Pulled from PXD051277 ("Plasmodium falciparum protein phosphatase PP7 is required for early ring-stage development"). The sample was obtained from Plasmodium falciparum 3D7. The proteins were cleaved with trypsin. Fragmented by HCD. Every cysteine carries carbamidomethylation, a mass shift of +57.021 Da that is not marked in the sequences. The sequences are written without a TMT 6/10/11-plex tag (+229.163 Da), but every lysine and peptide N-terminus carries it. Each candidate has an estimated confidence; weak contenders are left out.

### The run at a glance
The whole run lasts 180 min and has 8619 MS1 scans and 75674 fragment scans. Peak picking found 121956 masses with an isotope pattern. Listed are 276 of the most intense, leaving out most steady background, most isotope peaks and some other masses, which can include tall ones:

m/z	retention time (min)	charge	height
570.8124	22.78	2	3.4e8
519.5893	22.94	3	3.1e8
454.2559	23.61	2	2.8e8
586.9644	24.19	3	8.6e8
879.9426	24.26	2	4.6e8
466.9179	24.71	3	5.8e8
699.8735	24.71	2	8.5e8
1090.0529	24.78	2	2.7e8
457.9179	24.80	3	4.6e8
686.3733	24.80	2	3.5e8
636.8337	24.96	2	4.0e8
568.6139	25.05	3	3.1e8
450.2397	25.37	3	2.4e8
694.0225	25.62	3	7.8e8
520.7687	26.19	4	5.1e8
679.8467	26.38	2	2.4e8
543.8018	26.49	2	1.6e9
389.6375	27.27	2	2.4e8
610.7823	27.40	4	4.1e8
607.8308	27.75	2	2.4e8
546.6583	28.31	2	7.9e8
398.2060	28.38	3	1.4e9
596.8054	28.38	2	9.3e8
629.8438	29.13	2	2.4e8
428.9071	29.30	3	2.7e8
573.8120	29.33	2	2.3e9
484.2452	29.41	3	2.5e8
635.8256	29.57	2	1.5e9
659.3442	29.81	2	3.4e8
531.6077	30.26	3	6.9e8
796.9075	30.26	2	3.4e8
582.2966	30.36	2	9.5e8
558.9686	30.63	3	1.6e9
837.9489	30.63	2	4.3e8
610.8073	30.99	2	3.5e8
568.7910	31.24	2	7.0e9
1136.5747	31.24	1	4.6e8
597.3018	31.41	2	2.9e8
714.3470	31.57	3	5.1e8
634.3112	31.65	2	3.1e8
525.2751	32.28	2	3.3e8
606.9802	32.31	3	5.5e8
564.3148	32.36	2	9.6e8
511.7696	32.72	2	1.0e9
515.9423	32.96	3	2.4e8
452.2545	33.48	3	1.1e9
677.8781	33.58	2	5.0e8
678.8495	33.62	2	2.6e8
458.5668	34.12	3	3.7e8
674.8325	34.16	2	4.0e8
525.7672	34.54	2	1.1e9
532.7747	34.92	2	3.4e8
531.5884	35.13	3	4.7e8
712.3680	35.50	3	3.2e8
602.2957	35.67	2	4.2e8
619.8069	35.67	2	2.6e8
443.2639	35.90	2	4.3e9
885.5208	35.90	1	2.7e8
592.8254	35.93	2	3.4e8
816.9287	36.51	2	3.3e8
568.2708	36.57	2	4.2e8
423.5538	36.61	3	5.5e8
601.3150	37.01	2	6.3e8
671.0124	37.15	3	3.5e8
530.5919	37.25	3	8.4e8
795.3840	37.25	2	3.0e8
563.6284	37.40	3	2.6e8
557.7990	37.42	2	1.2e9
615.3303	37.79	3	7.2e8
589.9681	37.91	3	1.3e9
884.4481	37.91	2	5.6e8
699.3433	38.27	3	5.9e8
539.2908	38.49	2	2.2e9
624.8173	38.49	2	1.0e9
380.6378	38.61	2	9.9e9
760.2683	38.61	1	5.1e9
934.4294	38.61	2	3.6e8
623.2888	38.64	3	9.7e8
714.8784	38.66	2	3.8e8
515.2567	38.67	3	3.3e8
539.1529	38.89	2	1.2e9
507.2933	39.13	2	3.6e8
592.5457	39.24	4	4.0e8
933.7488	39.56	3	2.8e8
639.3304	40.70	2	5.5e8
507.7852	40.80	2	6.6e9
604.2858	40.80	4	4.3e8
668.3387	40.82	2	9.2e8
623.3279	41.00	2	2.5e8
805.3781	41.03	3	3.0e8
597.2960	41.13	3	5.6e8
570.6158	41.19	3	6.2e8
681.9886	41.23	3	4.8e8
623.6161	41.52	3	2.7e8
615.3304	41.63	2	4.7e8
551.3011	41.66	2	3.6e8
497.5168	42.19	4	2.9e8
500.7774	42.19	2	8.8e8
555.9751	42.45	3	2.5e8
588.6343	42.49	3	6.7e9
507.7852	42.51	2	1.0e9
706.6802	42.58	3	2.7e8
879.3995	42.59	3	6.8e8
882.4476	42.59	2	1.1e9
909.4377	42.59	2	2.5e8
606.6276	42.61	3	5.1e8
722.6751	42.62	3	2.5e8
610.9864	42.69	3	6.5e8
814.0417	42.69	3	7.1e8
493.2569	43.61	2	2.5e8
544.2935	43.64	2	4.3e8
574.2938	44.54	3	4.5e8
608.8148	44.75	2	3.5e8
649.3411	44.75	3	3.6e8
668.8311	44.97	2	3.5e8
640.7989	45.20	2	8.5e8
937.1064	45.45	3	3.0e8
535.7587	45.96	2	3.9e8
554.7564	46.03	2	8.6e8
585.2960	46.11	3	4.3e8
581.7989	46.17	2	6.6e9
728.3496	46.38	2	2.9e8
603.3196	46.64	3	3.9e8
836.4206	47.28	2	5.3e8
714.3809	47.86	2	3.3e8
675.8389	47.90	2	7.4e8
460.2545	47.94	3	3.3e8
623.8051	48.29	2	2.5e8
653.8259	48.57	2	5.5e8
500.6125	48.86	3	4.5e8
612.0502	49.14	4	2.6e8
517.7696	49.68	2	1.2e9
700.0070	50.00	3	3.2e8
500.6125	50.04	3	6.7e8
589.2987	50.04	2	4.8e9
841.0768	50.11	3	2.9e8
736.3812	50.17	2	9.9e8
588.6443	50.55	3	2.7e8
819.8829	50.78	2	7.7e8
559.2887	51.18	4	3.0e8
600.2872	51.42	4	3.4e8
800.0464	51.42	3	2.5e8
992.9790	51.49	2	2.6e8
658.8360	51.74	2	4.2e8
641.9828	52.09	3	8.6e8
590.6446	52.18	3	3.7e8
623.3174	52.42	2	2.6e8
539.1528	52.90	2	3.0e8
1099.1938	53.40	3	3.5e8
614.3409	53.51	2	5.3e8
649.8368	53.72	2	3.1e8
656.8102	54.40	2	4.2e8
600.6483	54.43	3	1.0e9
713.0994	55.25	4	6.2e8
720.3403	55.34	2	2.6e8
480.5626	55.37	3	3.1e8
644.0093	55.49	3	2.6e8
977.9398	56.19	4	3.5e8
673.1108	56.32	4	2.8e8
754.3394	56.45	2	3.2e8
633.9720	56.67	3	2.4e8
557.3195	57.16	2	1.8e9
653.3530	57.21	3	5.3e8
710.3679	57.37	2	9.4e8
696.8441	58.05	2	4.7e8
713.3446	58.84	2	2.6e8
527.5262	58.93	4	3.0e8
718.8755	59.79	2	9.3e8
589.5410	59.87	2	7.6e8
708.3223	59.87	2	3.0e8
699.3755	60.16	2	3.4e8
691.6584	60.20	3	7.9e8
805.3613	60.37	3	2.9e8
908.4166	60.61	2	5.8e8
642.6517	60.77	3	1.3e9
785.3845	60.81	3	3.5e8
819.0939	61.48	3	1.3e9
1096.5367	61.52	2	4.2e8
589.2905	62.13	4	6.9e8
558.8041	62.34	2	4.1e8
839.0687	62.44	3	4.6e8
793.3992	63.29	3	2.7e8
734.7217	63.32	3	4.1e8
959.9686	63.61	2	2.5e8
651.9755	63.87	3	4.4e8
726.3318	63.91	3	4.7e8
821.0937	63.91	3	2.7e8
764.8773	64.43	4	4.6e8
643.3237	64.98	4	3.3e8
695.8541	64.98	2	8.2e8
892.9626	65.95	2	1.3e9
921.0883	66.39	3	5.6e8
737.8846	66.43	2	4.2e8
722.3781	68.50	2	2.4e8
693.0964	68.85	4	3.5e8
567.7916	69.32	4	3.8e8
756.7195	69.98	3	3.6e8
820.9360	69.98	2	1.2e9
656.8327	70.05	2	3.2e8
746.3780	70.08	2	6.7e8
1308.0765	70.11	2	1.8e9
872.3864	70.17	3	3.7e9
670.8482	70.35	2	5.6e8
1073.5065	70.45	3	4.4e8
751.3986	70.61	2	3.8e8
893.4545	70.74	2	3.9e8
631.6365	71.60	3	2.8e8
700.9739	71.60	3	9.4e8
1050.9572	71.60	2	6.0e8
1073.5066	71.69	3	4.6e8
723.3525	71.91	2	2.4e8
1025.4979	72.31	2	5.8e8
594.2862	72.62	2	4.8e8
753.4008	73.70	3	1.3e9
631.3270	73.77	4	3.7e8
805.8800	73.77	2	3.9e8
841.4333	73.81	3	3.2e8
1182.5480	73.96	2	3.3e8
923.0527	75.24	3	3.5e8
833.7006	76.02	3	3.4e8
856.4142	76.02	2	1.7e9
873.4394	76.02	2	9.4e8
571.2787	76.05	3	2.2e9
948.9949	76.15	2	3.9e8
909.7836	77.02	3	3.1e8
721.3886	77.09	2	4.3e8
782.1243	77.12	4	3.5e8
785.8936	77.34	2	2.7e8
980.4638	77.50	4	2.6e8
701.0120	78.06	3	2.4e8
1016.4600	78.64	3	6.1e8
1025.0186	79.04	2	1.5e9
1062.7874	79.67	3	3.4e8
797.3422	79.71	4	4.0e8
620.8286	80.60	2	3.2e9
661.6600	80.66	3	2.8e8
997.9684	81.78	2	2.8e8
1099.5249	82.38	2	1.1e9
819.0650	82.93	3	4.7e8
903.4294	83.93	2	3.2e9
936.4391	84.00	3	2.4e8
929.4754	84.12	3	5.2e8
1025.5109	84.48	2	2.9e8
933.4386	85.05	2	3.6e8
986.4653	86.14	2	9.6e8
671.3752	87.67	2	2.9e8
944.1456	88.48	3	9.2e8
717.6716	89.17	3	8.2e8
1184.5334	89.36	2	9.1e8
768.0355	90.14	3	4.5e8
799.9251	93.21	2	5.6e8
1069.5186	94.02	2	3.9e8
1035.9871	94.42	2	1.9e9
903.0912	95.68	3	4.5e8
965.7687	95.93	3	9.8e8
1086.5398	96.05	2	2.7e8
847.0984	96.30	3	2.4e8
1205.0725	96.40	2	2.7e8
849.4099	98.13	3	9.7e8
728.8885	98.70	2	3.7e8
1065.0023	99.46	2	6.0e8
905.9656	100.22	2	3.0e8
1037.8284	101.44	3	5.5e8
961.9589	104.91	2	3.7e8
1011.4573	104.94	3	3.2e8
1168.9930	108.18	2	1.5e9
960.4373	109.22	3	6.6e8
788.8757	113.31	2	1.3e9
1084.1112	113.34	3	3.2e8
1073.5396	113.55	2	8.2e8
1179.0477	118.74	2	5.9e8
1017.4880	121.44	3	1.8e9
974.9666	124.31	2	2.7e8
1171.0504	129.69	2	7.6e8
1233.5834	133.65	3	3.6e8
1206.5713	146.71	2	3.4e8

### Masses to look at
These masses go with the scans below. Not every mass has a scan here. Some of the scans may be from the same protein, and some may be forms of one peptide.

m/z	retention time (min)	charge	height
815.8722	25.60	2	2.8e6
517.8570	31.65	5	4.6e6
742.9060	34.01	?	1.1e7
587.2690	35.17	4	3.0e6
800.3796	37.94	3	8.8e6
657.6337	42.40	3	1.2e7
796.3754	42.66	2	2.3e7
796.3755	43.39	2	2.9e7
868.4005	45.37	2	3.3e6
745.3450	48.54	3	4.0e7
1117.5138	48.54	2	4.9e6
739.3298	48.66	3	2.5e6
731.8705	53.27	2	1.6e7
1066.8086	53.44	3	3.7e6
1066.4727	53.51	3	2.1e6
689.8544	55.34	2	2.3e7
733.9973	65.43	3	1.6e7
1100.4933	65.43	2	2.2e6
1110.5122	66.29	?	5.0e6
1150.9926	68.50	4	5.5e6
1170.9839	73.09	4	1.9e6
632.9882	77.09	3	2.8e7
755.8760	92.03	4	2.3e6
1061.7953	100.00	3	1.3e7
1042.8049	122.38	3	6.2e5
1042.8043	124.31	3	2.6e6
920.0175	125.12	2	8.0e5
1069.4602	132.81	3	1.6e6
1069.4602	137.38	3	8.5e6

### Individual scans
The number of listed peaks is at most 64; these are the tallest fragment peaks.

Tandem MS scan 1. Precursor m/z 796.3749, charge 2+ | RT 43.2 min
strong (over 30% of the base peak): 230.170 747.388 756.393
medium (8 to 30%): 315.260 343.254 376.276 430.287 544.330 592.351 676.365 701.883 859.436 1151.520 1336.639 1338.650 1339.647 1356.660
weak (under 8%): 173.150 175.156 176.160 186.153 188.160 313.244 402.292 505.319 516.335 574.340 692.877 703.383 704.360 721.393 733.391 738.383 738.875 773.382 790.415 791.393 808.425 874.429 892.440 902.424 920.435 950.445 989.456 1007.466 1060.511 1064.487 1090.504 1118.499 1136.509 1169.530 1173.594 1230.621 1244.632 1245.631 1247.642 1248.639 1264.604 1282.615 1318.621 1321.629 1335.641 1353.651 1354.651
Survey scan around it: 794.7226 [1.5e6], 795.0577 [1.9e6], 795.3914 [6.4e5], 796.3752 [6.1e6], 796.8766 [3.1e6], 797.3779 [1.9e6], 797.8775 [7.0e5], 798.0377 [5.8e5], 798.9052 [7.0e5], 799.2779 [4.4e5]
Ion assignments: 230.170 -> tag ion | 315.260 -> a1+ | 343.254 -> b1+ | 376.276 -> y1+ | 402.292 -> a2+ | 430.287 -> b2+ | 505.319 -> y2+ | 516.335 -> a3+ | 544.330 -> b3+ | 574.340 -> y3-H2O+ | 592.351 -> y3+ | 676.365 -> a4+ | 703.383 -> y4-H2O+ | 704.360 -> b4+ | 721.393 -> y4+ | 747.388 -> prec-H3PO4++ | 773.382 -> b5-H3PO4+ | 790.415 -> y5-H3PO4+ | 902.424 -> b6-H3PO4+ | 950.445 -> y6-H3PO4+ | 989.456 -> b7-H3PO4+ | 1064.487 -> y7-H3PO4+ | 1118.499 -> b8-H3PO4+ | 1151.520 -> y8-H3PO4+
Likeliest peptide: LSNCS[+79.9663]ESEK
Confidence in the match: strong, 90%
Also possible: LSNCSES[+79.9663]EK [very weak, 10%]
Too few site-determining ions to place the modification firmly.
Protein: Rab GTPase activator, putative (PF3D7_1467900, Q8IKF8)

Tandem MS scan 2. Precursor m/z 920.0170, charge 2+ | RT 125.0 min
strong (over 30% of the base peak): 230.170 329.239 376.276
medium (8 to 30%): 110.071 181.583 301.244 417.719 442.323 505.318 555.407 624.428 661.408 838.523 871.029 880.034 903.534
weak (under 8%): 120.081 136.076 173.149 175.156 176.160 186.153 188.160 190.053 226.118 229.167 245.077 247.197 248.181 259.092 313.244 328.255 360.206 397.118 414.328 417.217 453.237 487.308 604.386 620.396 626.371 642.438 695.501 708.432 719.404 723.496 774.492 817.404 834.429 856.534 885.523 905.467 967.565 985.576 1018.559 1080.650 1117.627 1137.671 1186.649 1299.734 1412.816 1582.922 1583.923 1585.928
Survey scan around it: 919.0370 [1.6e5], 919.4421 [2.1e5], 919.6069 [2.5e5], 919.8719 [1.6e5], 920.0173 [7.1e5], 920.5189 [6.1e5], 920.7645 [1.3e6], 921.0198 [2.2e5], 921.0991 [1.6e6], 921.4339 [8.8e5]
Ion assignments: 230.170 -> tag ion | 245.077 -> int(DE) | 301.244 -> a1+ | 329.239 -> b1+ | 376.276 -> y1+ | 414.328 -> a2+ | 442.323 -> b2+ | 487.308 -> y2-H2O+ | 505.318 -> y2+ | 555.407 -> b3+ | 604.386 -> y3+ | 624.428 -> b4-H3PO4+ | 661.408 -> y4+ | 723.496 -> b5-H3PO4+ | 774.492 -> y5+ | 838.523 -> b6-H3PO4+ | 871.029 -> prec-H3PO4++ | 885.523 -> y6-H2O+ | 903.534 -> y6+ | 967.565 -> b7-H3PO4+ | 1018.559 -> y7+ | 1080.650 -> b8-H3PO4+ | 1117.627 -> y8+ | 1137.671 -> b9-H3PO4+ | 1186.649 -> y9-H3PO4+ | 1299.734 -> y10-H3PO4+ | 1412.816 -> y11-H3PO4+
Likeliest peptide: VILS[+79.9663]VDEIGVEK
Confidence in the match: very strong, 99%
Protein: Phosphoinositide-binding protein, putative (PF3D7_0720700, Q8IBP4)

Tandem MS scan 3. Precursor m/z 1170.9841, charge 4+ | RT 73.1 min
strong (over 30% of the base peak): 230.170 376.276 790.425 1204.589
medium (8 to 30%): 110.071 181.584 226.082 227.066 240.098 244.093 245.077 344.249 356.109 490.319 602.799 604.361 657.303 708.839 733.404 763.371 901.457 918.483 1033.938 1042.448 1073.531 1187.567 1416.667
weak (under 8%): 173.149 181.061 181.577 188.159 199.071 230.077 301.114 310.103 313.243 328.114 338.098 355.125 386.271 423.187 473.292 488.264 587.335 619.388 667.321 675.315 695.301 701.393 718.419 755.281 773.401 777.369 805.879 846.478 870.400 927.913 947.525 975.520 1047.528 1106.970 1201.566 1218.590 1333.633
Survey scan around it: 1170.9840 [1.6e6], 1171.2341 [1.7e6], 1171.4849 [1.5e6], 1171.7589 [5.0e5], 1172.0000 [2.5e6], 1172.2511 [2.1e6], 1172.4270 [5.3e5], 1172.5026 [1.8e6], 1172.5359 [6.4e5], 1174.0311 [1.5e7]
Ion assignments: 110.071 -> Imm-H | 226.082 -> int(EN-H2O) | 227.066 -> int(DE-H2O) | 230.077 -> int(ND) | 230.170 -> tag ion | 244.093 -> int(EN) | 245.077 -> int(DE) | 301.114 -> int(GNE) | 376.276 -> y1+ | 386.271 -> b1+ | 473.292 -> y2-NH3+ | 488.264 -> b6++ | 490.319 -> y2+ | 587.335 -> y3-NH3+ | 602.799 -> b8++ | 604.361 -> y3+ | 619.388 -> a3+ | 667.321 -> b9++ | 701.393 -> b4-NH3+ | 708.839 -> b10-H3PO4++ | 718.419 -> b4+ | 733.404 -> y4+ | 773.401 -> y5-NH3+ | 777.369 -> b11-H3PO4++ | 790.425 -> y5+ | 805.879 -> b12-H3PO4++ | 846.478 -> b5+ | 870.400 -> b13-H3PO4++ | 901.457 -> y6-NH3+ | 918.483 -> y6+ | 927.913 -> b14-H3PO4++ | 947.525 -> a6+ | 975.520 -> b6+ | 1042.448 -> b16-H3PO4++ | 1047.528 -> y7+ | 1106.970 -> b17-H3PO4++ | 1187.567 -> b8-NH3+ | 1201.566 -> y9-NH3+ | 1204.589 -> b8+ | 1218.590 -> y9+ | 1333.633 -> b9+ | 1416.667 -> b10-H3PO4+
Likeliest peptide: RNFAQENDET[+79.9663]HGEDNDELT[+79.9663]DEEQDELGNEQGENNK
Confidence in the match: very strong, 99%
Protein: Rab GTPase activator, putative (PF3D7_1467900, Q8IKF8)

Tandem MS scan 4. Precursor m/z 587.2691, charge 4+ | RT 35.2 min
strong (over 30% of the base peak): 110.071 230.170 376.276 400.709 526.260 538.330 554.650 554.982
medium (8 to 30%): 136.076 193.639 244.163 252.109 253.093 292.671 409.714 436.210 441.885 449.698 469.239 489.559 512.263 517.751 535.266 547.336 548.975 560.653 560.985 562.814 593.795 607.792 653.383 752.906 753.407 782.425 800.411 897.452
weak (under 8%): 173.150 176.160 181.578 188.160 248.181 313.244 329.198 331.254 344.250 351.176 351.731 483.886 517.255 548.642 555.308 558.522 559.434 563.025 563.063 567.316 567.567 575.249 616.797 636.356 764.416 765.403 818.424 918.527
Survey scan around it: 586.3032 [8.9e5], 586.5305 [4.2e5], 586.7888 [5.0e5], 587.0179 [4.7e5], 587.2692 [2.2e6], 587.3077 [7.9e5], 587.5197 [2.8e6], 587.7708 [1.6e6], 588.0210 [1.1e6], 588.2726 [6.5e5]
Ion assignments: 110.071 -> Imm-H | 136.076 -> Imm-Y | 193.639 -> b1++ | 230.170 -> tag ion | 252.109 -> int(HN) | 253.093 -> int(DH) | 292.671 -> b3-H3PO4++ | 376.276 -> y1+ | 400.709 -> b5-H3PO4++ | 449.698 -> b5++ | 469.239 -> b6-H3PO4++ | 526.260 -> b7-H3PO4++ | 575.249 -> b7++ | 607.792 -> b8-H3PO4++ | 636.356 -> y3-NH3+ | 653.383 -> y3+ | 764.416 -> y4-H2O+ | 765.403 -> y4-NH3+ | 782.425 -> y4+ | 800.411 -> b5-H3PO4+ | 897.452 -> y5+
Likeliest peptide: RES[+79.9663]TDHNYHDENYK
Confidence in the match: strong, 95%
Protein: Phosphoinositide-binding protein, putative (PF3D7_0720700, Q8IBP4)

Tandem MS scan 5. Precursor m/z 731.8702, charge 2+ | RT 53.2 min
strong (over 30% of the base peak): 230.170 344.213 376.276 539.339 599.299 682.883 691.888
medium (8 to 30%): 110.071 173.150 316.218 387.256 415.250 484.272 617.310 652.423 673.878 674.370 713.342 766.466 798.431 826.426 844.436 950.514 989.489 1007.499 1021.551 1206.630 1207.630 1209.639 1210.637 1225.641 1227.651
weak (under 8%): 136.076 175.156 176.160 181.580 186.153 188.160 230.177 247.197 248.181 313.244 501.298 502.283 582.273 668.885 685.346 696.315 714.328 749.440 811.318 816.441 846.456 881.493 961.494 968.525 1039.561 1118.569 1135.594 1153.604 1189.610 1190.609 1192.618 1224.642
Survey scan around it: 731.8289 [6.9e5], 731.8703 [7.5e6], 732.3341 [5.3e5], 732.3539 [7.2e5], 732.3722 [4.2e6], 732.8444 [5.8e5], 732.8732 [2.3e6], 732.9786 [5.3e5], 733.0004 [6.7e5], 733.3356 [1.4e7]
Ion assignments: 136.076 -> Imm-Y | 230.170 -> tag ion | 316.218 -> a1+ | 344.213 -> b1+ | 376.276 -> y1+ | 387.256 -> a2+ | 415.250 -> b2+ | 484.272 -> b3-H3PO4+ | 539.339 -> y2+ | 599.299 -> b4-H3PO4+ | 652.423 -> y3+ | 682.883 -> prec-H3PO4++ | 713.342 -> b5-H3PO4+ | 749.440 -> y4-NH3+ | 766.466 -> y4+ | 811.318 -> b5+ | 826.426 -> b6-H3PO4+ | 881.493 -> y5+ | 950.514 -> y6-H3PO4+ | 989.489 -> b7-H3PO4+ | 1021.551 -> y7-H3PO4+
Likeliest peptide: NAS[+79.9663]DNIYK
Confidence in the match: very strong, 99%
Protein: Rab GTPase activator, putative (PF3D7_1467900, Q8IKF8)

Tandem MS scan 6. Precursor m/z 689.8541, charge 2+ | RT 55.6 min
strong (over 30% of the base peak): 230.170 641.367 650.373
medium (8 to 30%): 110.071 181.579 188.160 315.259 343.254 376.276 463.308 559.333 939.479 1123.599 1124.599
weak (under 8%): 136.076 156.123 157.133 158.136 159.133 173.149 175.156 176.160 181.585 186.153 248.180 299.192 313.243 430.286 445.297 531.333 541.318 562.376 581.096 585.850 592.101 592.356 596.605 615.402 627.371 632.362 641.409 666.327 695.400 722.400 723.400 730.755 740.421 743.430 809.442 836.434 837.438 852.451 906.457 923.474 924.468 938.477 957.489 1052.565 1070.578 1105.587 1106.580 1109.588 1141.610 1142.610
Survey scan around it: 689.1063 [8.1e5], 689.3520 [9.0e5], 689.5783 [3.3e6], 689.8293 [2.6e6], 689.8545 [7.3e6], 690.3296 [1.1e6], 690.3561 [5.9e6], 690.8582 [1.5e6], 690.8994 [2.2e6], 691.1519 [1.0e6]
Ion assignments: 136.076 -> Imm-Y | 230.170 -> tag ion | 315.259 -> a1+ | 343.254 -> b1+ | 376.276 -> y1+ | 430.286 -> b2+ | 445.297 -> y2-H3PO4+ | 531.333 -> a3+ | 541.318 -> b3-H2O+ | 559.333 -> b3+ | 836.434 -> b5+ | 938.477 -> y6-H3PO4+
Likeliest peptide: LSEYNS[+79.9663]K
Confidence in the match: strong, 85%
Protein: Rab GTPase activator, putative (PF3D7_1467900, Q8IKF8)

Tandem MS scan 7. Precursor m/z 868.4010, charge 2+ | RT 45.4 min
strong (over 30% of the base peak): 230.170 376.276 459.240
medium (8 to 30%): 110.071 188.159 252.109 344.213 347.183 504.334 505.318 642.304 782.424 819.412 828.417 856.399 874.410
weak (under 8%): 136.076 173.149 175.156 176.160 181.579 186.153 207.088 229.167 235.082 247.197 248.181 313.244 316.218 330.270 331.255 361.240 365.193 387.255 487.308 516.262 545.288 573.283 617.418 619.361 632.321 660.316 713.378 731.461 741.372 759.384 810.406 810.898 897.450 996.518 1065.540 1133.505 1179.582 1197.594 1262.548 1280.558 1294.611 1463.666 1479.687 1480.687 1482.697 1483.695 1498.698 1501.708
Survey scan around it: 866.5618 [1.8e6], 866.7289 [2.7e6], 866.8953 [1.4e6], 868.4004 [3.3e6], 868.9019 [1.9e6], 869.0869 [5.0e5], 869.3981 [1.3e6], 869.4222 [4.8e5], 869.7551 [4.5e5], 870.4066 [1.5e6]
Ion assignments: 136.076 -> Imm-Y | 230.170 -> tag ion | 316.218 -> a1+ | 344.213 -> b1+ | 376.276 -> y1+ | 459.240 -> b2+ | 487.308 -> y2-H2O+ | 505.318 -> y2+ | 516.262 -> b3+ | 545.288 -> a4+ | 573.283 -> b4+ | 619.361 -> y3+ | 642.304 -> b5-H3PO4+ | 741.372 -> b6-H3PO4+ | 782.424 -> y4+ | 819.412 -> prec-H3PO4++ | 856.399 -> b7-H3PO4+ | 897.450 -> y5+ | 996.518 -> y6+ | 1065.540 -> y7-H3PO4+ | 1133.505 -> b9-H3PO4+ | 1179.582 -> y9-H3PO4+ | 1262.548 -> b10-H3PO4+ | 1294.611 -> y10-H3PO4+
Likeliest peptide: NDGGS[+79.9663]VDYNEK
Confidence in the match: very strong, 99%
Protein: Rab GTPase activator, putative (PF3D7_1467900, Q8IKF8)

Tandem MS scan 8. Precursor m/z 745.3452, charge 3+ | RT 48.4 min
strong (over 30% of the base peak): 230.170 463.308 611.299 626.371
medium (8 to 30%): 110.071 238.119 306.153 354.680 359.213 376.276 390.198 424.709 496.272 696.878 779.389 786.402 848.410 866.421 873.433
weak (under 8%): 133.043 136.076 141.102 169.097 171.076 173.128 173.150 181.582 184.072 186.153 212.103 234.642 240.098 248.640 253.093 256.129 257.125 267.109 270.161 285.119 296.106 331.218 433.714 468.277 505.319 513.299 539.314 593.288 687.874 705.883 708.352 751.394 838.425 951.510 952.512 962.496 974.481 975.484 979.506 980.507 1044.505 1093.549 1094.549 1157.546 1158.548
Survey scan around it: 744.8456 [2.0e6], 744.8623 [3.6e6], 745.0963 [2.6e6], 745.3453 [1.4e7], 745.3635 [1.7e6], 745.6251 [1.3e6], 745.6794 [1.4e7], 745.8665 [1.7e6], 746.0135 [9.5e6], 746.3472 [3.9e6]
Ion assignments: 110.071 -> Imm-H | 133.043 -> Imm-C(cam) | 136.076 -> Imm-Y | 141.102 -> int(PA-CO) | 169.097 -> int(PA) | 230.170 -> tag ion | 238.119 -> int(PAS-H2O) | 248.640 -> b2++ | 253.093 -> int(HD) | 256.129 -> int(PAS) | 306.153 -> b3++ | 331.218 -> a1+ | 354.680 -> b4++ | 359.213 -> b1+ | 376.276 -> y1+ | 390.198 -> b5++ | 424.709 -> b6-H2O++ | 433.714 -> b6++ | 463.308 -> y2+ | 468.277 -> a2+ | 496.272 -> b2+ | 593.288 -> b3-H2O+ | 611.299 -> b3+ | 626.371 -> y3+ | 708.352 -> b4+ | 751.394 -> a5+ | 779.389 -> b5+ | 786.402 -> y4+ | 838.425 -> a6+ | 848.410 -> b6-H2O+ | 866.421 -> b6+ | 873.433 -> y5+ | 951.510 -> a7+ | 952.512 -> a7+ iso1 | 974.481 -> y6+ | 975.484 -> y6+ iso1 | 979.506 -> b7+ | 980.507 -> b7+ iso1 | 1093.549 -> b8+ | 1094.549 -> b8+ iso1 | 1157.546 -> y8-H3PO4+
Likeliest peptide: EHDPASINS[+79.9663]TSCYSK
Confidence in the match: strong, 95%
Protein: Autophagy-related protein 3, putative (PF3D7_0905700.1, A0A143ZWA3)

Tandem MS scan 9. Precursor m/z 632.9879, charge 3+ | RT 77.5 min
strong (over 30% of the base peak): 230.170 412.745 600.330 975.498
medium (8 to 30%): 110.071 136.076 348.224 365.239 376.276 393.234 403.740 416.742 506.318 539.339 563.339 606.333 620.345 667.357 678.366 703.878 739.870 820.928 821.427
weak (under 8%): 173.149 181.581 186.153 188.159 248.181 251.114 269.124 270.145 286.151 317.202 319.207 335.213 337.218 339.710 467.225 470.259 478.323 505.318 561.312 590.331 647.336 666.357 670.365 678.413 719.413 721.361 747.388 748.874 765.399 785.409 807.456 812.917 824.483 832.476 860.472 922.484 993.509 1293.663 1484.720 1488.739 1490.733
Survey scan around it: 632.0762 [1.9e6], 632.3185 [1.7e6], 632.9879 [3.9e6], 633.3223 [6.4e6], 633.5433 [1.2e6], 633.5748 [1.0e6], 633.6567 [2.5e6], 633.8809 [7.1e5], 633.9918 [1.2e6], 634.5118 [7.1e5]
Ion assignments: 136.076 -> Imm-Y | 230.170 -> tag ion | 286.151 -> int(ER) | 339.710 -> y3-NH3++ | 348.224 -> y3++ | 365.239 -> a1+ | 376.276 -> y1+ | 393.234 -> b1+ | 403.740 -> y4-H2O++ | 412.745 -> y4++ | 470.259 -> y5++ | 478.323 -> a2+ | 506.318 -> b2+ | 539.339 -> y2+ | 561.312 -> y7-H3PO4++ | 563.339 -> b3+ | 600.330 -> prec-H3PO4+++ | 647.336 -> y9-H3PO4++ | 678.366 -> b4+ | 678.413 -> y3-NH3+ | 703.878 -> y10-H3PO4++ | 747.388 -> b5-H3PO4+ | 807.456 -> y4-NH3+ | 824.483 -> y4+ | 860.472 -> b6-H3PO4+ | 922.484 -> y5-NH3+ | 975.498 -> b7-H3PO4+ | 1293.663 -> y9-H3PO4+
Likeliest peptide: YLGDS[+79.9663]LDERYK
Confidence in the match: very strong, 99%
Protein: Rab GTPase activator, putative (PF3D7_1467900, Q8IKF8)

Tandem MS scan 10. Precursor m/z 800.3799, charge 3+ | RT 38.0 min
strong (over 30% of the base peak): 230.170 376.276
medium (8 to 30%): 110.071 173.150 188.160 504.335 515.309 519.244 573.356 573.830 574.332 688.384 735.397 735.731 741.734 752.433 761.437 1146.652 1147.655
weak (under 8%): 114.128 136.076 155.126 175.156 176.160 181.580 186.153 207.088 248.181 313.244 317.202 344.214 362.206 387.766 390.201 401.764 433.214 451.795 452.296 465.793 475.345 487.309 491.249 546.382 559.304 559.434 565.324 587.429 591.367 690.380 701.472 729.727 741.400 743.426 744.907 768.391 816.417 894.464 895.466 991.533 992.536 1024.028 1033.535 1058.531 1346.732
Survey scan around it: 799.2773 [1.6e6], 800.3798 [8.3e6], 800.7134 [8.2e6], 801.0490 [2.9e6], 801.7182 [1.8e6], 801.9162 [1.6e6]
Ion assignments: 110.071 -> Imm-H | 136.076 -> Imm-Y | 230.170 -> tag ion | 376.276 -> y1+ | 401.764 -> b3++ | 465.793 -> b4++ | 487.309 -> y2-NH3+ | 504.335 -> y2+ | 559.434 -> a1+ | 573.356 -> y3-H3PO4+ | 573.830 -> b6++ | 574.332 -> b6++ iso1 | 587.429 -> b1+ | 688.384 -> y4-H3PO4+ | 701.472 -> b2+ | 1146.652 -> b6+ | 1147.655 -> b6+ iso1
Likeliest peptide: KNTQTDY[+79.9663]SHDS[+79.9663]QK
Confidence in the match: moderate, 75%
Also possible: KNTQTDYS[+79.9663]HDS[+79.9663]QK [very weak, 15%]; KNTQTDY[+79.9663]S[+79.9663]HDSQK [very weak, 10%]
Too few site-determining ions to place the modification firmly.
Protein: Uncharacterized protein (PF3D7_0321100, O97287)

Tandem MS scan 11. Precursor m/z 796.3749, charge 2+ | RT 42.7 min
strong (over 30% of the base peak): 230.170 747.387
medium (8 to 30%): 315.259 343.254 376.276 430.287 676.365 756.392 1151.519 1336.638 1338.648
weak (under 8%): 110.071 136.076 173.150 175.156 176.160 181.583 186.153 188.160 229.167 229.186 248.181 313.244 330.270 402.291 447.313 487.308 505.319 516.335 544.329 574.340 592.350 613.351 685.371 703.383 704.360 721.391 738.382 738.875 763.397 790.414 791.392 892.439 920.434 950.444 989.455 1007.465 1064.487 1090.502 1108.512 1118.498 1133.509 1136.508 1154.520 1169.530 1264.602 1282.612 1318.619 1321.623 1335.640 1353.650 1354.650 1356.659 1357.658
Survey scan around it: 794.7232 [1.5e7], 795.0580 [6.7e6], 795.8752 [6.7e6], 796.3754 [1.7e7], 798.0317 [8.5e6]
Same precursor as scan 1. A modification may sit on another residue here, which would move the fragments between the two sites. Shared peaks include scan 1's b1+, b2+, b3+, b4+, y1+ and y2+.
Ion assignments: 230.170 -> tag ion | 315.259 -> a1+ | 343.254 -> b1+ | 376.276 -> y1+ | 402.291 -> a2+ | 430.287 -> b2+ | 487.308 -> y2-H2O+ | 505.319 -> y2+ | 516.335 -> a3+ | 544.329 -> b3+ | 574.340 -> y3-H3PO4+ | 676.365 -> a4+ | 703.383 -> y4-H3PO4+ | 704.360 -> b4+ | 747.387 -> prec-H3PO4++ | 763.397 -> a5+ | 790.414 -> y5-H3PO4+ | 791.392 -> b5+ | 892.439 -> a6+ | 920.434 -> b6+ | 950.444 -> y6-H3PO4+ | 989.455 -> b7-H3PO4+ | 1064.487 -> y7-H3PO4+ | 1118.498 -> b8-H3PO4+ | 1151.519 -> y8-H3PO4+
Likeliest peptide: LSNCSES[+79.9663]EK
Confidence in the match: strong, 95%
Protein: Rab GTPase activator, putative (PF3D7_1467900, Q8IKF8)

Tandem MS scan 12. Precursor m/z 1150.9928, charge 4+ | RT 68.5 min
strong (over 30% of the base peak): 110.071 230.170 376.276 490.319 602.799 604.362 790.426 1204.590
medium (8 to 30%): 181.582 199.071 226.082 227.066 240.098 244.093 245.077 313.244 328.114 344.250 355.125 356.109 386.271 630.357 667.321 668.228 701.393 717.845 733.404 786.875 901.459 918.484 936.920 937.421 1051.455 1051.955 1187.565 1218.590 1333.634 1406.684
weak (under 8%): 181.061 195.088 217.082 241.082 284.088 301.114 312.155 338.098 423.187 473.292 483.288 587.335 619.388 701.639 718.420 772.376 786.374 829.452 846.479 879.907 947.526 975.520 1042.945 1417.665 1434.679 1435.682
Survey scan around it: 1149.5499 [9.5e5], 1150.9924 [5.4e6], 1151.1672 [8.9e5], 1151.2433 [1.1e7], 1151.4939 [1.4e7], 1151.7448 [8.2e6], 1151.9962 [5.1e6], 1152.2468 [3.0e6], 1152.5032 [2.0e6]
Relative to scan 3, the neutral mass is about 79.97 Da lighter. The peaks in common include scan 3's b9++, y1+, y2+, y3+, y4+, y5+, y6+ and y9+.
Ion assignments: 110.071 -> Imm-H | 195.088 -> int(HG) | 217.082 -> int(DE-CO) | 226.082 -> int(EN-H2O) | 227.066 -> int(DE-H2O) | 230.170 -> tag ion | 244.093 -> int(EN) | 245.077 -> int(DE) | 301.114 -> int(GNE) | 376.276 -> y1+ | 386.271 -> b1+ | 473.292 -> y2-NH3+ | 483.288 -> b2-NH3+ | 490.319 -> y2+ | 587.335 -> y3-NH3+ | 602.799 -> b8++ | 604.362 -> y3+ | 619.388 -> a3+ | 630.357 -> b3-NH3+ | 667.321 -> b9++ | 701.393 -> b4-NH3+ | 717.845 -> b10++ | 718.420 -> b4+ | 733.404 -> y4+ | 786.374 -> b11++ | 786.875 -> b11++ iso1 | 790.426 -> y5+ | 829.452 -> b5-NH3+ | 846.479 -> b5+ | 901.459 -> y6-NH3+ | 918.484 -> y6+ | 936.920 -> b14++ | 937.421 -> b14++ iso1 | 947.526 -> a6+ | 975.520 -> b6+ | 1042.945 -> b16-NH3++ | 1051.455 -> b16++ | 1051.955 -> b16++ iso1 | 1187.565 -> b8-NH3+ | 1204.590 -> b8+ | 1218.590 -> y9+ | 1333.634 -> b9+ | 1406.684 -> a10+ | 1417.665 -> b10-NH3+ | 1434.679 -> b10+ | 1435.682 -> b10+ iso1
Likeliest peptide: RNFAQENDETHGEDNDELT[+79.9663]DEEQDELGNEQGENNK
Confidence in the match: very strong, 99%
Protein: Rab GTPase activator, putative (PF3D7_1467900, Q8IKF8)

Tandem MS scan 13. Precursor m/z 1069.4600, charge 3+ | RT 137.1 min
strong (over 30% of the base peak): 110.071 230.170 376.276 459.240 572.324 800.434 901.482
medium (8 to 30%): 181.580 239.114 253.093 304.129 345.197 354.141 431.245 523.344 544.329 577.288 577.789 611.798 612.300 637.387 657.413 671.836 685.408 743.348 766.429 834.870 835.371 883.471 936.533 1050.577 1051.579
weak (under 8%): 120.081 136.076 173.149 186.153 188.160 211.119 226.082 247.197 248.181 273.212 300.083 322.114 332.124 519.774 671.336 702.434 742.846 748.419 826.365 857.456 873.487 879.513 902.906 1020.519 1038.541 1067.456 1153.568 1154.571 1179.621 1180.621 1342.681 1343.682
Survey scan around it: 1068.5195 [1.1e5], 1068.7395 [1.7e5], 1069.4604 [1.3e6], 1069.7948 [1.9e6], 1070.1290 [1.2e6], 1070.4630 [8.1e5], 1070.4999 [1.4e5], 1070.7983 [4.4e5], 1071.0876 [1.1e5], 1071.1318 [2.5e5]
Ion assignments: 110.071 -> Imm-H | 120.081 -> Imm-F | 136.076 -> Imm-Y | 211.119 -> int(TH-CO) | 230.170 -> tag ion | 239.114 -> int(TH) | 253.093 -> int(HD) | 345.197 -> b1+ | 354.141 -> int(DTH) | 376.276 -> y1+ | 431.245 -> a2+ | 459.240 -> b2+ | 519.774 -> b7++ | 523.344 -> y2+ | 544.329 -> a3+ | 572.324 -> b3+ | 577.288 -> b8++ | 577.789 -> b8++ iso1 | 611.798 -> b9-H3PO4++ | 612.300 -> b9-H3PO4++ iso1 | 637.387 -> y3+ | 657.413 -> a4+ | 685.408 -> b4+ | 742.846 -> b11-H3PO4++ | 743.348 -> b11-H3PO4++ iso1 | 748.419 -> y4-H2O+ | 766.429 -> y4+ | 800.434 -> b5+ | 873.487 -> a6+ | 879.513 -> y5+ | 883.471 -> b6-H2O+ | 901.482 -> b6+ | 936.533 -> y6+ | 1038.541 -> b7+ | 1050.577 -> y7+ | 1051.579 -> y7+ iso1 | 1153.568 -> b8+ | 1154.571 -> b8+ iso1 | 1179.621 -> y8+ | 1180.621 -> y8+ iso1 | 1342.681 -> y9+ | 1343.682 -> y9+ iso1
Likeliest peptide: DNLLDTHDS[+79.9663]FDS[+79.9663]DYENGLENFK
Confidence in the match: strong, 90%
Also possible: DNLLDTHDS[+79.9663]FDSDY[+79.9663]ENGLENFK [very weak, 5%]
Too few site-determining ions to place the modification firmly.
Protein: Rab GTPase activator, putative (PF3D7_1467900, Q8IKF8)

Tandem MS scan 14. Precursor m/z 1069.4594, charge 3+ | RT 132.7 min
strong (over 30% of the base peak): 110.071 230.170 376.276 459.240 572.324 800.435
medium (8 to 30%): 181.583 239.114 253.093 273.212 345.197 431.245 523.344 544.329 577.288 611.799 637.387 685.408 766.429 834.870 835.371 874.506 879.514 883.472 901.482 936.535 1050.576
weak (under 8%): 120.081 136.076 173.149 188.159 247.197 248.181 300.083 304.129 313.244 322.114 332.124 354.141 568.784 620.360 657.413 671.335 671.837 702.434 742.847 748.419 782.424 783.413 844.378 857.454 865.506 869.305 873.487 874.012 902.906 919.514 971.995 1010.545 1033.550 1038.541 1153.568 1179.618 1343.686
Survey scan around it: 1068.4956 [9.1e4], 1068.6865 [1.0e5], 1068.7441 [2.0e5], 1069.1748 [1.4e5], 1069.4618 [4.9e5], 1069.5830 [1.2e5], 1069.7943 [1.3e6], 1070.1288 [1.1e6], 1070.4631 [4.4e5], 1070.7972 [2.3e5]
Same precursor as scan 13, but 4 min earlier. Shared peaks include that scan's y1+, y2+, y3+, y4+, y5+, y6+, y7+ and y8+.
Ion assignments: 110.071 -> Imm-H | 120.081 -> Imm-F | 136.076 -> Imm-Y | 230.170 -> tag ion | 239.114 -> int(TH) | 253.093 -> int(HD) | 345.197 -> b1+ | 354.141 -> int(DTH) | 376.276 -> y1+ | 431.245 -> a2+ | 459.240 -> b2+ | 523.344 -> y2+ | 544.329 -> a3+ | 572.324 -> b3+ | 577.288 -> b8++ | 611.799 -> b9-H3PO4++ | 620.360 -> y3-NH3+ | 637.387 -> y3+ | 657.413 -> a4+ | 685.408 -> b4+ | 742.847 -> b11-H3PO4++ | 748.419 -> y4-H2O+ | 766.429 -> y4+ | 782.424 -> b5-H2O+ | 783.413 -> b5-NH3+ | 800.435 -> b5+ | 873.487 -> a6+ | 879.514 -> y5+ | 883.472 -> b6-H2O+ | 901.482 -> b6+ | 919.514 -> y6-NH3+ | 936.535 -> y6+ | 1010.545 -> a7+ | 1033.550 -> y7-NH3+ | 1038.541 -> b7+ | 1050.576 -> y7+ | 1153.568 -> b8+ | 1179.618 -> y8+
Likeliest peptide: DNLLDTHDS[+79.9663]FDS[+79.9663]DYENGLENFK
Confidence in the match: moderate, 65%
Also possible: DNLLDTHDS[+79.9663]FDSDY[+79.9663]ENGLENFK [very weak, 30%]
Too few site-determining ions to place the modification firmly.
Protein: Rab GTPase activator, putative (PF3D7_1467900, Q8IKF8)

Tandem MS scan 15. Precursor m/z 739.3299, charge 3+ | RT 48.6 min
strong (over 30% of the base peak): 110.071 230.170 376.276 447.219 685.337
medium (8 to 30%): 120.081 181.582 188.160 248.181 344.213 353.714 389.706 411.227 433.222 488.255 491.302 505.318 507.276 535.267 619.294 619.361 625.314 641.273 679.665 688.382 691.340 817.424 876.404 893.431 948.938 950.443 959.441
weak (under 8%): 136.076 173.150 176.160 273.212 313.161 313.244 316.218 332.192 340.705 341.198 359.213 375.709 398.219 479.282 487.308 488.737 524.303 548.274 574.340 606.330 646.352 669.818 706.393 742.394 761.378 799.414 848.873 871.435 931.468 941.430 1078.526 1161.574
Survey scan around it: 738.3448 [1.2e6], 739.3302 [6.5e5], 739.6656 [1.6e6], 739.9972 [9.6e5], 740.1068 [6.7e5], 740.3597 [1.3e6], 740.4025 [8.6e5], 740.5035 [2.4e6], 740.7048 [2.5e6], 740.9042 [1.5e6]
Ion assignments: 120.081 -> Imm-F | 136.076 -> Imm-Y | 230.170 -> tag ion | 316.218 -> a1+ | 332.192 -> b3++ | 344.213 -> b1+ | 376.276 -> y1+ | 389.706 -> b4++ | 447.219 -> b5++ | 479.282 -> a2+ | 487.308 -> y2-H2O+ | 505.318 -> y2+ | 507.276 -> b2+ | 619.361 -> y3+ | 646.352 -> b3-NH3+ | 688.382 -> y4-H3PO4+ | 761.378 -> b4-NH3+ | 817.424 -> y5-H3PO4+ | 876.404 -> b5-NH3+ | 893.431 -> b5+ | 931.468 -> y6-H3PO4+ | 1078.526 -> y7-H3PO4+
Likeliest peptide: NYRDDM[+15.9949]FNES[+79.9663]NEK
Confidence in the match: very strong, 99%
Protein: Phosphoinositide-binding protein, putative (PF3D7_0720700, Q8IBP4)

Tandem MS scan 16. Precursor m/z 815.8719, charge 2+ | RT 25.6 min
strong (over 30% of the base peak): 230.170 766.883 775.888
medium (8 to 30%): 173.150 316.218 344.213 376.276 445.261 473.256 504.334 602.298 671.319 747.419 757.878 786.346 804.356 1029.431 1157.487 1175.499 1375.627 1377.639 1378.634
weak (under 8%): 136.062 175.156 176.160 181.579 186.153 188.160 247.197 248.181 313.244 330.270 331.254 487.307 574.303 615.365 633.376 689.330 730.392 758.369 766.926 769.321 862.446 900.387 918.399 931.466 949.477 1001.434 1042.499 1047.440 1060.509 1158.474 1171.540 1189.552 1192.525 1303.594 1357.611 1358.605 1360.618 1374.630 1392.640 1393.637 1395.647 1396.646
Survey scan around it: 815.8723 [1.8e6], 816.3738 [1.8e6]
Ion assignments: 230.170 -> tag ion | 316.218 -> a1+ | 344.213 -> b1+ | 376.276 -> y1+ | 445.261 -> a2+ | 473.256 -> b2+ | 487.307 -> y2-NH3+ | 504.334 -> y2+ | 574.303 -> a3+ | 602.298 -> b3+ | 615.365 -> y3-H2O+ | 633.376 -> y3+ | 671.319 -> b4-H3PO4+ | 730.392 -> y4-NH3+ | 747.419 -> y4+ | 766.883 -> prec-H3PO4++ | 786.346 -> b5-H3PO4+ | 862.446 -> y5+ | 900.387 -> b6-H3PO4+ | 931.466 -> y6-H3PO4+ | 1060.509 -> y7-H3PO4+ | 1157.487 -> b8-H3PO4+ | 1189.552 -> y8-H3PO4+
Likeliest peptide: NEES[+79.9663]DNEQK
Confidence in the match: very strong, 99%
Protein: Rab GTPase activator, putative (PF3D7_1467900, Q8IKF8)

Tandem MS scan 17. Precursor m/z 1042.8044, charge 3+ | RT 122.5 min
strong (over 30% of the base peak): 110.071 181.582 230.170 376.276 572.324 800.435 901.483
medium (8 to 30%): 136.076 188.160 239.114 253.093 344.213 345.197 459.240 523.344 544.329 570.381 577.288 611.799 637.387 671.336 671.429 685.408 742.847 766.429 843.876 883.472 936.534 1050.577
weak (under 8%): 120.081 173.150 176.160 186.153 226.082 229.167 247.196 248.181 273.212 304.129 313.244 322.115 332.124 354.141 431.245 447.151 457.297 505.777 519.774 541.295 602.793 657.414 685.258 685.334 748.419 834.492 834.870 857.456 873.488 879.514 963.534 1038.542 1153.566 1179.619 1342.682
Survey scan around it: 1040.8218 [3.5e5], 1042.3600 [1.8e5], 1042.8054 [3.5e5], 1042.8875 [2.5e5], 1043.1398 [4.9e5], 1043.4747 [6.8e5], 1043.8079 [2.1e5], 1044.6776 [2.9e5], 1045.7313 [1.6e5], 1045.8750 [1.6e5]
Compared with scan 13, this peptide measures about 79.97 Da lighter. The peaks in common include that scan's y2+, y3+, y4+, y5+, y6+, y7+, y8+ and y9+.
Ion assignments: 110.071 -> Imm-H | 120.081 -> Imm-F | 136.076 -> Imm-Y | 230.170 -> tag ion | 239.114 -> int(TH) | 253.093 -> int(HD) | 345.197 -> b1+ | 354.141 -> int(DTH) | 376.276 -> y1+ | 431.245 -> a2+ | 459.240 -> b2+ | 519.774 -> b7++ | 523.344 -> y2+ | 544.329 -> a3+ | 572.324 -> b3+ | 577.288 -> b8++ | 611.799 -> b9-H3PO4++ | 637.387 -> y3+ | 657.414 -> a4+ | 685.334 -> b10-H3PO4++ | 685.408 -> b4+ | 742.847 -> b11-H3PO4++ | 748.419 -> y4-H2O+ | 766.429 -> y4+ | 800.435 -> b5+ | 843.876 -> b13-H3PO4++ | 873.488 -> a6+ | 879.514 -> y5+ | 883.472 -> b6-H2O+ | 901.483 -> b6+ | 936.534 -> y6+ | 1038.542 -> b7+ | 1050.577 -> y7+ | 1153.566 -> b8+ | 1179.619 -> y8+ | 1342.682 -> y9+
Likeliest peptide: DNLLDTHDS[+79.9663]FDSDYENGLENFK
Confidence in the match: very strong, 99%
Protein: Rab GTPase activator, putative (PF3D7_1467900, Q8IKF8)

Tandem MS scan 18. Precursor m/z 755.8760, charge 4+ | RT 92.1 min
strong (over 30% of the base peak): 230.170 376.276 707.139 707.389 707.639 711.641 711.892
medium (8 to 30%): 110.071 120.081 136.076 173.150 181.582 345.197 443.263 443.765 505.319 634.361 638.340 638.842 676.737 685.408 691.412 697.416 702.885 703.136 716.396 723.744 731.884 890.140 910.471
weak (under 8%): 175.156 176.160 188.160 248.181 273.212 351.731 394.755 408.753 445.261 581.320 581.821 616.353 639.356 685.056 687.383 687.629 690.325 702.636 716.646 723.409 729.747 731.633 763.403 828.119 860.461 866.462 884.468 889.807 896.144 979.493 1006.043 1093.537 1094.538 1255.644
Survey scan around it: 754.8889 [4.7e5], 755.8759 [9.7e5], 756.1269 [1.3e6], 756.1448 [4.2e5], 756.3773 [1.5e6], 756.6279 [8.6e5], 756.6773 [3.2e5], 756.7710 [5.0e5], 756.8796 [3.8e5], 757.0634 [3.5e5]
Ion assignments: 120.081 -> Imm-F | 230.170 -> tag ion | 345.197 -> b1+ | 351.731 -> b2++ | 376.276 -> y1+ | 408.753 -> b3++ | 443.263 -> b4-H3PO4++ | 505.319 -> y2+ | 581.320 -> b6-H3PO4++ | 581.821 -> b6-H3PO4++ iso1 | 616.353 -> y3-H2O+ | 634.361 -> y3+ | 638.340 -> b7-H3PO4++ | 638.842 -> b7-H3PO4++ iso1 | 763.403 -> y4+ | 910.471 -> y5+ | 979.493 -> y6-H3PO4+ | 1093.537 -> y7-H3PO4+ | 1094.538 -> y7-H3PO4+ iso1
Likeliest peptide: DKNS[+79.9663]FENVKNS[+79.9663]FEEEK
Confidence in the match: very strong, 99%
Protein: Uncharacterized protein (PF3D7_0321100, O97287)

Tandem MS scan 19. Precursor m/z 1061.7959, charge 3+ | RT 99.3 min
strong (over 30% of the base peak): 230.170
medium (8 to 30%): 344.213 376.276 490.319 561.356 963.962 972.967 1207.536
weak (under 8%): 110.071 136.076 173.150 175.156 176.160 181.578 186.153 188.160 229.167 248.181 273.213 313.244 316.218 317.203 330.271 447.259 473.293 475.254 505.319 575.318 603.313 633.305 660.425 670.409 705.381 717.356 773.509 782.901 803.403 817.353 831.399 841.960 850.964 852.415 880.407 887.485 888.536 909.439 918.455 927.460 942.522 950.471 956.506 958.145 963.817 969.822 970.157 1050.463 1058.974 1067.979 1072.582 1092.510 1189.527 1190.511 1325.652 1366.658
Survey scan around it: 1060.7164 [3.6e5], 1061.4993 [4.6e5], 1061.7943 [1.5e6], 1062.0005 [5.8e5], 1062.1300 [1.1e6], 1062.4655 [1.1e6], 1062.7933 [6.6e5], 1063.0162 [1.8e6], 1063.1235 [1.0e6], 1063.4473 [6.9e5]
Ion assignments: 230.170 -> tag ion | 316.218 -> a1+ | 344.213 -> b1+ | 376.276 -> y1+ | 447.259 -> a2+ | 473.293 -> y2-NH3+ | 475.254 -> b2+ | 490.319 -> y2+ | 561.356 -> y3+ | 575.318 -> a3+ | 603.313 -> b3+ | 660.425 -> y4+ | 717.356 -> b4+ | 773.509 -> y5+ | 782.901 -> b9++ | 803.403 -> a5+ | 831.399 -> b5+ | 888.536 -> y6+ | 1072.582 -> y8-H3PO4+ | 1092.510 -> b7+ | 1189.527 -> b8-H2O+ | 1190.511 -> b8-NH3+ | 1207.536 -> b8+
Likeliest peptide: NMQNNFNDKS[+79.9663]S[+79.9663]DS[+79.9663]DDIVANK
Confidence in the match: very strong, 98%
Protein: Phosphoinositide-binding protein, putative (PF3D7_0720700, Q8IBP4)

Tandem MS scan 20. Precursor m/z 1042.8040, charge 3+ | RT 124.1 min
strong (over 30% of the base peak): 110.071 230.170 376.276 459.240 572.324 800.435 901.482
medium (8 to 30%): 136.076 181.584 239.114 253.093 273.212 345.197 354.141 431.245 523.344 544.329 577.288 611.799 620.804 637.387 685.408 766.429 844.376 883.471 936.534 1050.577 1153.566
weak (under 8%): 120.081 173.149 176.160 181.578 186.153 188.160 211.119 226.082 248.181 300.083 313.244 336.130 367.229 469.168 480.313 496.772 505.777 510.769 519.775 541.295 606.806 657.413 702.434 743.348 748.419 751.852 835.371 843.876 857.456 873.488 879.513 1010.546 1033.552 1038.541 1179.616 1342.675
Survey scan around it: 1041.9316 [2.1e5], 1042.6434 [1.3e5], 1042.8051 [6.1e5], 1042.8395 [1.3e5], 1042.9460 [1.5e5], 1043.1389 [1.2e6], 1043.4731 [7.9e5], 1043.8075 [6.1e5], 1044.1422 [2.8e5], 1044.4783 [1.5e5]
The same precursor as scan 17, but 2 min later. A modification may sit on another residue here, which would move the fragments between the two sites. Recurring here: that scan's y2+, y3+, y4+, y5+, y6+, y7+, y8+ and y9+.
Ion assignments: 110.071 -> Imm-H | 120.081 -> Imm-F | 136.076 -> Imm-Y | 211.119 -> int(TH-CO) | 230.170 -> tag ion | 239.114 -> int(TH) | 253.093 -> int(HD) | 336.130 -> int(DTH-H2O) | 345.197 -> b1+ | 354.141 -> int(DTH) | 376.276 -> y1+ | 431.245 -> a2+ | 459.240 -> b2+ | 469.168 -> int(DTHD) | 510.769 -> b7-H2O++ | 519.775 -> b7++ | 523.344 -> y2+ | 544.329 -> a3+ | 572.324 -> b3+ | 577.288 -> b8++ | 611.799 -> b9-H2O++ | 620.804 -> b9++ | 637.387 -> y3+ | 657.413 -> a4+ | 685.408 -> b4+ | 748.419 -> y4-H2O+ | 751.852 -> b11++ | 766.429 -> y4+ | 800.435 -> b5+ | 843.876 -> b13-H3PO4++ | 844.376 -> b13-H3PO4++ iso1 | 873.488 -> a6+ | 879.513 -> y5+ | 883.471 -> b6-H2O+ | 901.482 -> b6+ | 936.534 -> y6+ | 1010.546 -> a7+ | 1033.552 -> y7-NH3+ | 1038.541 -> b7+ | 1050.577 -> y7+ | 1153.566 -> b8+ | 1179.616 -> y8+ | 1342.675 -> y9+
Likeliest peptide: DNLLDTHDSFDS[+79.9663]DYENGLENFK
Confidence in the match: strong, 85%
Also possible: DNLLDTHDS[+79.9663]FDSDYENGLENFK [very weak, 10%]
Too few site-determining ions to place the modification firmly.
Protein: Rab GTPase activator, putative (PF3D7_1467900, Q8IKF8)

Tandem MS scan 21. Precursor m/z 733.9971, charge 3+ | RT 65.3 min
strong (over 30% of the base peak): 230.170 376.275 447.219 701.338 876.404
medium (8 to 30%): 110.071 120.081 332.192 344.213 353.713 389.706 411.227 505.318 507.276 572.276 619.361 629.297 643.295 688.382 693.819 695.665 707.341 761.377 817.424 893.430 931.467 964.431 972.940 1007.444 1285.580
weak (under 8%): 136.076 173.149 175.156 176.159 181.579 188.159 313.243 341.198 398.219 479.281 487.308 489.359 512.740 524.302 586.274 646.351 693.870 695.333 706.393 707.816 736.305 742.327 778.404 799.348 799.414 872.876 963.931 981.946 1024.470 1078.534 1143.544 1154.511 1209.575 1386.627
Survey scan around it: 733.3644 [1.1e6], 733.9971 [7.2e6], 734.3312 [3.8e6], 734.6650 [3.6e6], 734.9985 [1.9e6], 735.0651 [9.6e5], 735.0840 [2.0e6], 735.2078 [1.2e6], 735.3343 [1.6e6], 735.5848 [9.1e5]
Compared with scan 15, the neutral mass is about 16.00 Da lighter. Shared peaks include that scan's b2+, b3++, b4++, b5+, b5++, y1+, y2+ and y3+.
Ion assignments: 120.081 -> Imm-F | 136.076 -> Imm-Y | 230.170 -> tag ion | 332.192 -> b3++ | 344.213 -> b1+ | 376.275 -> y1+ | 389.706 -> b4++ | 447.219 -> b5++ | 479.281 -> a2+ | 487.308 -> y2-H2O+ | 505.318 -> y2+ | 507.276 -> b2+ | 512.740 -> b6++ | 586.274 -> b7++ | 619.361 -> y3+ | 643.295 -> b8++ | 646.351 -> b3-NH3+ | 688.382 -> y4-H3PO4+ | 701.338 -> prec-H3PO4+++ | 707.816 -> b9++ | 742.327 -> b10-H3PO4++ | 761.377 -> b4-NH3+ | 778.404 -> b4+ | 799.348 -> b11-H3PO4++ | 817.424 -> y5-H3PO4+ | 876.404 -> b5-NH3+ | 893.430 -> b5+ | 931.467 -> y6-H3PO4+ | 1007.444 -> b6-NH3+ | 1024.470 -> b6+ | 1078.534 -> y7-H3PO4+ | 1154.511 -> b7-NH3+ | 1209.575 -> y8-H3PO4+ | 1285.580 -> b8+
Likeliest peptide: NYRDDMFNES[+79.9663]NEK
Confidence in the match: very strong, 99%
Protein: Phosphoinositide-binding protein, putative (PF3D7_0720700, Q8IBP4)

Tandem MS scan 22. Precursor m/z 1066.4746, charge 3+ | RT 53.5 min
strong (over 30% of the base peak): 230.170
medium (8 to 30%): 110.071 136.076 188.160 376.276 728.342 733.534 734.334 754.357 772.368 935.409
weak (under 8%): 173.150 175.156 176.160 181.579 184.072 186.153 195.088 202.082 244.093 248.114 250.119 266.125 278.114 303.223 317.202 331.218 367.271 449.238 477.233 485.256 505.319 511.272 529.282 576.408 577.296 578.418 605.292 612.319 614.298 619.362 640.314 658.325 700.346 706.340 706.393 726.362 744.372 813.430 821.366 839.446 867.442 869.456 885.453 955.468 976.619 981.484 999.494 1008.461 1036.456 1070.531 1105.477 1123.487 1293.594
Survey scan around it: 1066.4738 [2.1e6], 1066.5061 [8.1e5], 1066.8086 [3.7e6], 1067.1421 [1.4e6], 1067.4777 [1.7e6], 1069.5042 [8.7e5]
Ion assignments: 110.071 -> Imm-H | 136.076 -> Imm-Y | 230.170 -> tag ion | 266.125 -> int(GAH) | 317.202 -> b1+ | 376.276 -> y1+ | 449.238 -> a2+ | 477.233 -> b2+ | 505.319 -> y2+ | 577.296 -> a3+ | 605.292 -> b3+ | 619.362 -> y3+ | 706.340 -> a4+ | 706.393 -> y4+ | 734.334 -> b4+ | 821.366 -> b5+ | 869.456 -> y5+ | 935.409 -> b6+ | 1008.461 -> a7+ | 1036.456 -> b7+ | 1070.531 -> y7+ | 1105.477 -> b8-H2O+ | 1123.487 -> b8+ | 1293.594 -> b10+
Likeliest peptide: SCQESNTSIGAHGSDS[+79.9663]SLSNYSNEK
Confidence in the match: very weak, 35%
Also possible: SCQESNTSIGAHGS[+79.9663]DSSLSNYSNEK [very weak, 30%]; SCQESNTSIGAHGSDSS[+79.9663]LSNYSNEK [very weak, 30%]
Too few site-determining ions to place the modification firmly.
Protein: Rab GTPase activator, putative (PF3D7_1467900, Q8IKF8)

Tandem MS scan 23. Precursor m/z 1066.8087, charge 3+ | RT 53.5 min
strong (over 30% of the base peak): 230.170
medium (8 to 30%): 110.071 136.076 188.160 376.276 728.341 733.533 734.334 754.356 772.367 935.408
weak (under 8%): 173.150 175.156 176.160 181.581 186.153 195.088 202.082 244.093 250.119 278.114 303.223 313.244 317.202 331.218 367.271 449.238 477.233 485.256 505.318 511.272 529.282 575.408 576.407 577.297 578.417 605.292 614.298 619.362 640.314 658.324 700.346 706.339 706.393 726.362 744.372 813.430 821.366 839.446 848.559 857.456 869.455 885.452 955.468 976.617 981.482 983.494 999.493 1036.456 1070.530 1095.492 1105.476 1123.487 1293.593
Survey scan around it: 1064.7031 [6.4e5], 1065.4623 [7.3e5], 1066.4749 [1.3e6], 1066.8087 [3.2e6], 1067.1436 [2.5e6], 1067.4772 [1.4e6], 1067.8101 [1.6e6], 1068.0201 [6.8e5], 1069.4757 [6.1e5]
Ion assignments: 110.071 -> Imm-H | 136.076 -> Imm-Y | 230.170 -> tag ion | 317.202 -> b1+ | 376.276 -> y1+ | 449.238 -> a2+ | 477.233 -> b2+ | 505.318 -> y2+ | 577.297 -> a3+ | 605.292 -> b3+ | 619.362 -> y3+ | 706.339 -> a4+ | 706.393 -> y4+ | 734.334 -> b4+ | 821.366 -> b5+ | 869.455 -> y5+ | 935.408 -> b6+ | 983.494 -> y6+ | 1036.456 -> b7+ | 1070.530 -> y7+ | 1095.492 -> a8+ | 1105.476 -> b8-H2O+ | 1123.487 -> b8+ | 1293.593 -> b10+
Likeliest peptide: SCQESNTSIGAHGSDS[+79.9663]SLSNYSNEK as its M+1 isotope
Confidence in the match: very weak, 35%
Also possible: SCQESNTSIGAHGS[+79.9663]DSSLSNYSNEK as its M+1 isotope [very weak, 30%]; SCQESNTSIGAHGSDSS[+79.9663]LSNYSNEK as its M+1 isotope [very weak, 30%]
Too few site-determining ions to place the modification firmly.
Protein: Rab GTPase activator, putative (PF3D7_1467900, Q8IKF8)

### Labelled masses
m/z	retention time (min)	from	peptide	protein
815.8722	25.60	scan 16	NEES[+79.9663]DNEQK	Rab GTPase activator, putative (Q8IKF8)
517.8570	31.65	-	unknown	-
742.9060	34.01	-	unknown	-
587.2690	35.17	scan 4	RES[+79.9663]TDHNYHDENYK	Phosphoinositide-binding protein, putative (Q8IBP4)
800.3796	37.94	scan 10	KNTQTDY[+79.9663]SHDS[+79.9663]QK (site uncertain)	Uncharacterized protein (O97287)
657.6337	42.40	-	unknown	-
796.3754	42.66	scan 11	LSNCSES[+79.9663]EK	Rab GTPase activator, putative (Q8IKF8)
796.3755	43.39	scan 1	LSNCS[+79.9663]ESEK (site uncertain)	Rab GTPase activator, putative (Q8IKF8)
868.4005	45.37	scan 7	NDGGS[+79.9663]VDYNEK	Rab GTPase activator, putative (Q8IKF8)
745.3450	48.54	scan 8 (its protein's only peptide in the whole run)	EHDPASINS[+79.9663]TSCYSK	Autophagy-related protein 3, putative (A0A143ZWA3) (rests on one peptide)
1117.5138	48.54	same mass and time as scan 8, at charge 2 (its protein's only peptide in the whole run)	EHDPASINS[+79.9663]TSCYSK	Autophagy-related protein 3, putative (A0A143ZWA3) (rests on one peptide)
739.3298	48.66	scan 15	NYRDDM[+15.9949]FNES[+79.9663]NEK	Phosphoinositide-binding protein, putative (Q8IBP4)
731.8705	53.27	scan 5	NAS[+79.9663]DNIYK	Rab GTPase activator, putative (Q8IKF8)
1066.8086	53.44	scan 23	SCQESNTSIGAHGSDS[+79.9663]SLSNYSNEK as its M+1 isotope (site uncertain)	Rab GTPase activator, putative (Q8IKF8)
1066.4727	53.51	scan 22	SCQESNTSIGAHGSDS[+79.9663]SLSNYSNEK (site uncertain)	Rab GTPase activator, putative (Q8IKF8)
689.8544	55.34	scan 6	LSEYNS[+79.9663]K	Rab GTPase activator, putative (Q8IKF8)
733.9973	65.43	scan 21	NYRDDMFNES[+79.9663]NEK	Phosphoinositide-binding protein, putative (Q8IBP4)
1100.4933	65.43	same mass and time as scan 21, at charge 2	NYRDDMFNES[+79.9663]NEK	Phosphoinositide-binding protein, putative (Q8IBP4)
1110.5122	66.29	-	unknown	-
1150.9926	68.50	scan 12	RNFAQENDETHGEDNDELT[+79.9663]DEEQDELGNEQGENNK	Rab GTPase activator, putative (Q8IKF8)
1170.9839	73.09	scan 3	RNFAQENDET[+79.9663]HGEDNDELT[+79.9663]DEEQDELGNEQGENNK	Rab GTPase activator, putative (Q8IKF8)
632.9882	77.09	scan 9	YLGDS[+79.9663]LDERYK	Rab GTPase activator, putative (Q8IKF8)
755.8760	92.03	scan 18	DKNS[+79.9663]FENVKNS[+79.9663]FEEEK	Uncharacterized protein (O97287)
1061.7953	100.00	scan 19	NMQNNFNDKS[+79.9663]S[+79.9663]DS[+79.9663]DDIVANK	Phosphoinositide-binding protein, putative (Q8IBP4)
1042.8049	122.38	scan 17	DNLLDTHDS[+79.9663]FDSDYENGLENFK	Rab GTPase activator, putative (Q8IKF8)
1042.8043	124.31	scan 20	DNLLDTHDSFDS[+79.9663]DYENGLENFK (site uncertain)	Rab GTPase activator, putative (Q8IKF8)
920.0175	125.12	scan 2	VILS[+79.9663]VDEIGVEK	Phosphoinositide-binding protein, putative (Q8IBP4)
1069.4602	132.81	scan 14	DNLLDTHDS[+79.9663]FDS[+79.9663]DYENGLENFK (site uncertain)	Rab GTPase activator, putative (Q8IKF8)
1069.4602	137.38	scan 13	DNLLDTHDS[+79.9663]FDS[+79.9663]DYENGLENFK (site uncertain)	Rab GTPase activator, putative (Q8IKF8)

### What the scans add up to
- Scans 1, 3, 5, 6, 7, 9, 11, 12, 13, 14, 16, 17, 20, 22 and 23: 9 peptides of Rab GTPase activator, putative (PF3D7_1467900, Q8IKF8). These scans cover residues 325-333, 481-505, 574-584, 588-622, 685-691, 696-706, 1029-1036, 1055-1063 and 1077-1098 of its 1656 residues.
- Scans 2, 4, 15, 19 and 21: 4 peptides of Phosphoinositide-binding protein, putative (PF3D7_0720700, Q8IBP4). These scans cover residues 1736-1755, 1805-1816, 1824-1837 and 1845-1857 of its 2166 residues.
- Scans 10 and 18: 2 peptides of Uncharacterized protein (PF3D7_0321100, O97287). These scans cover residues 789-804 and 934-946 of its 1844 residues.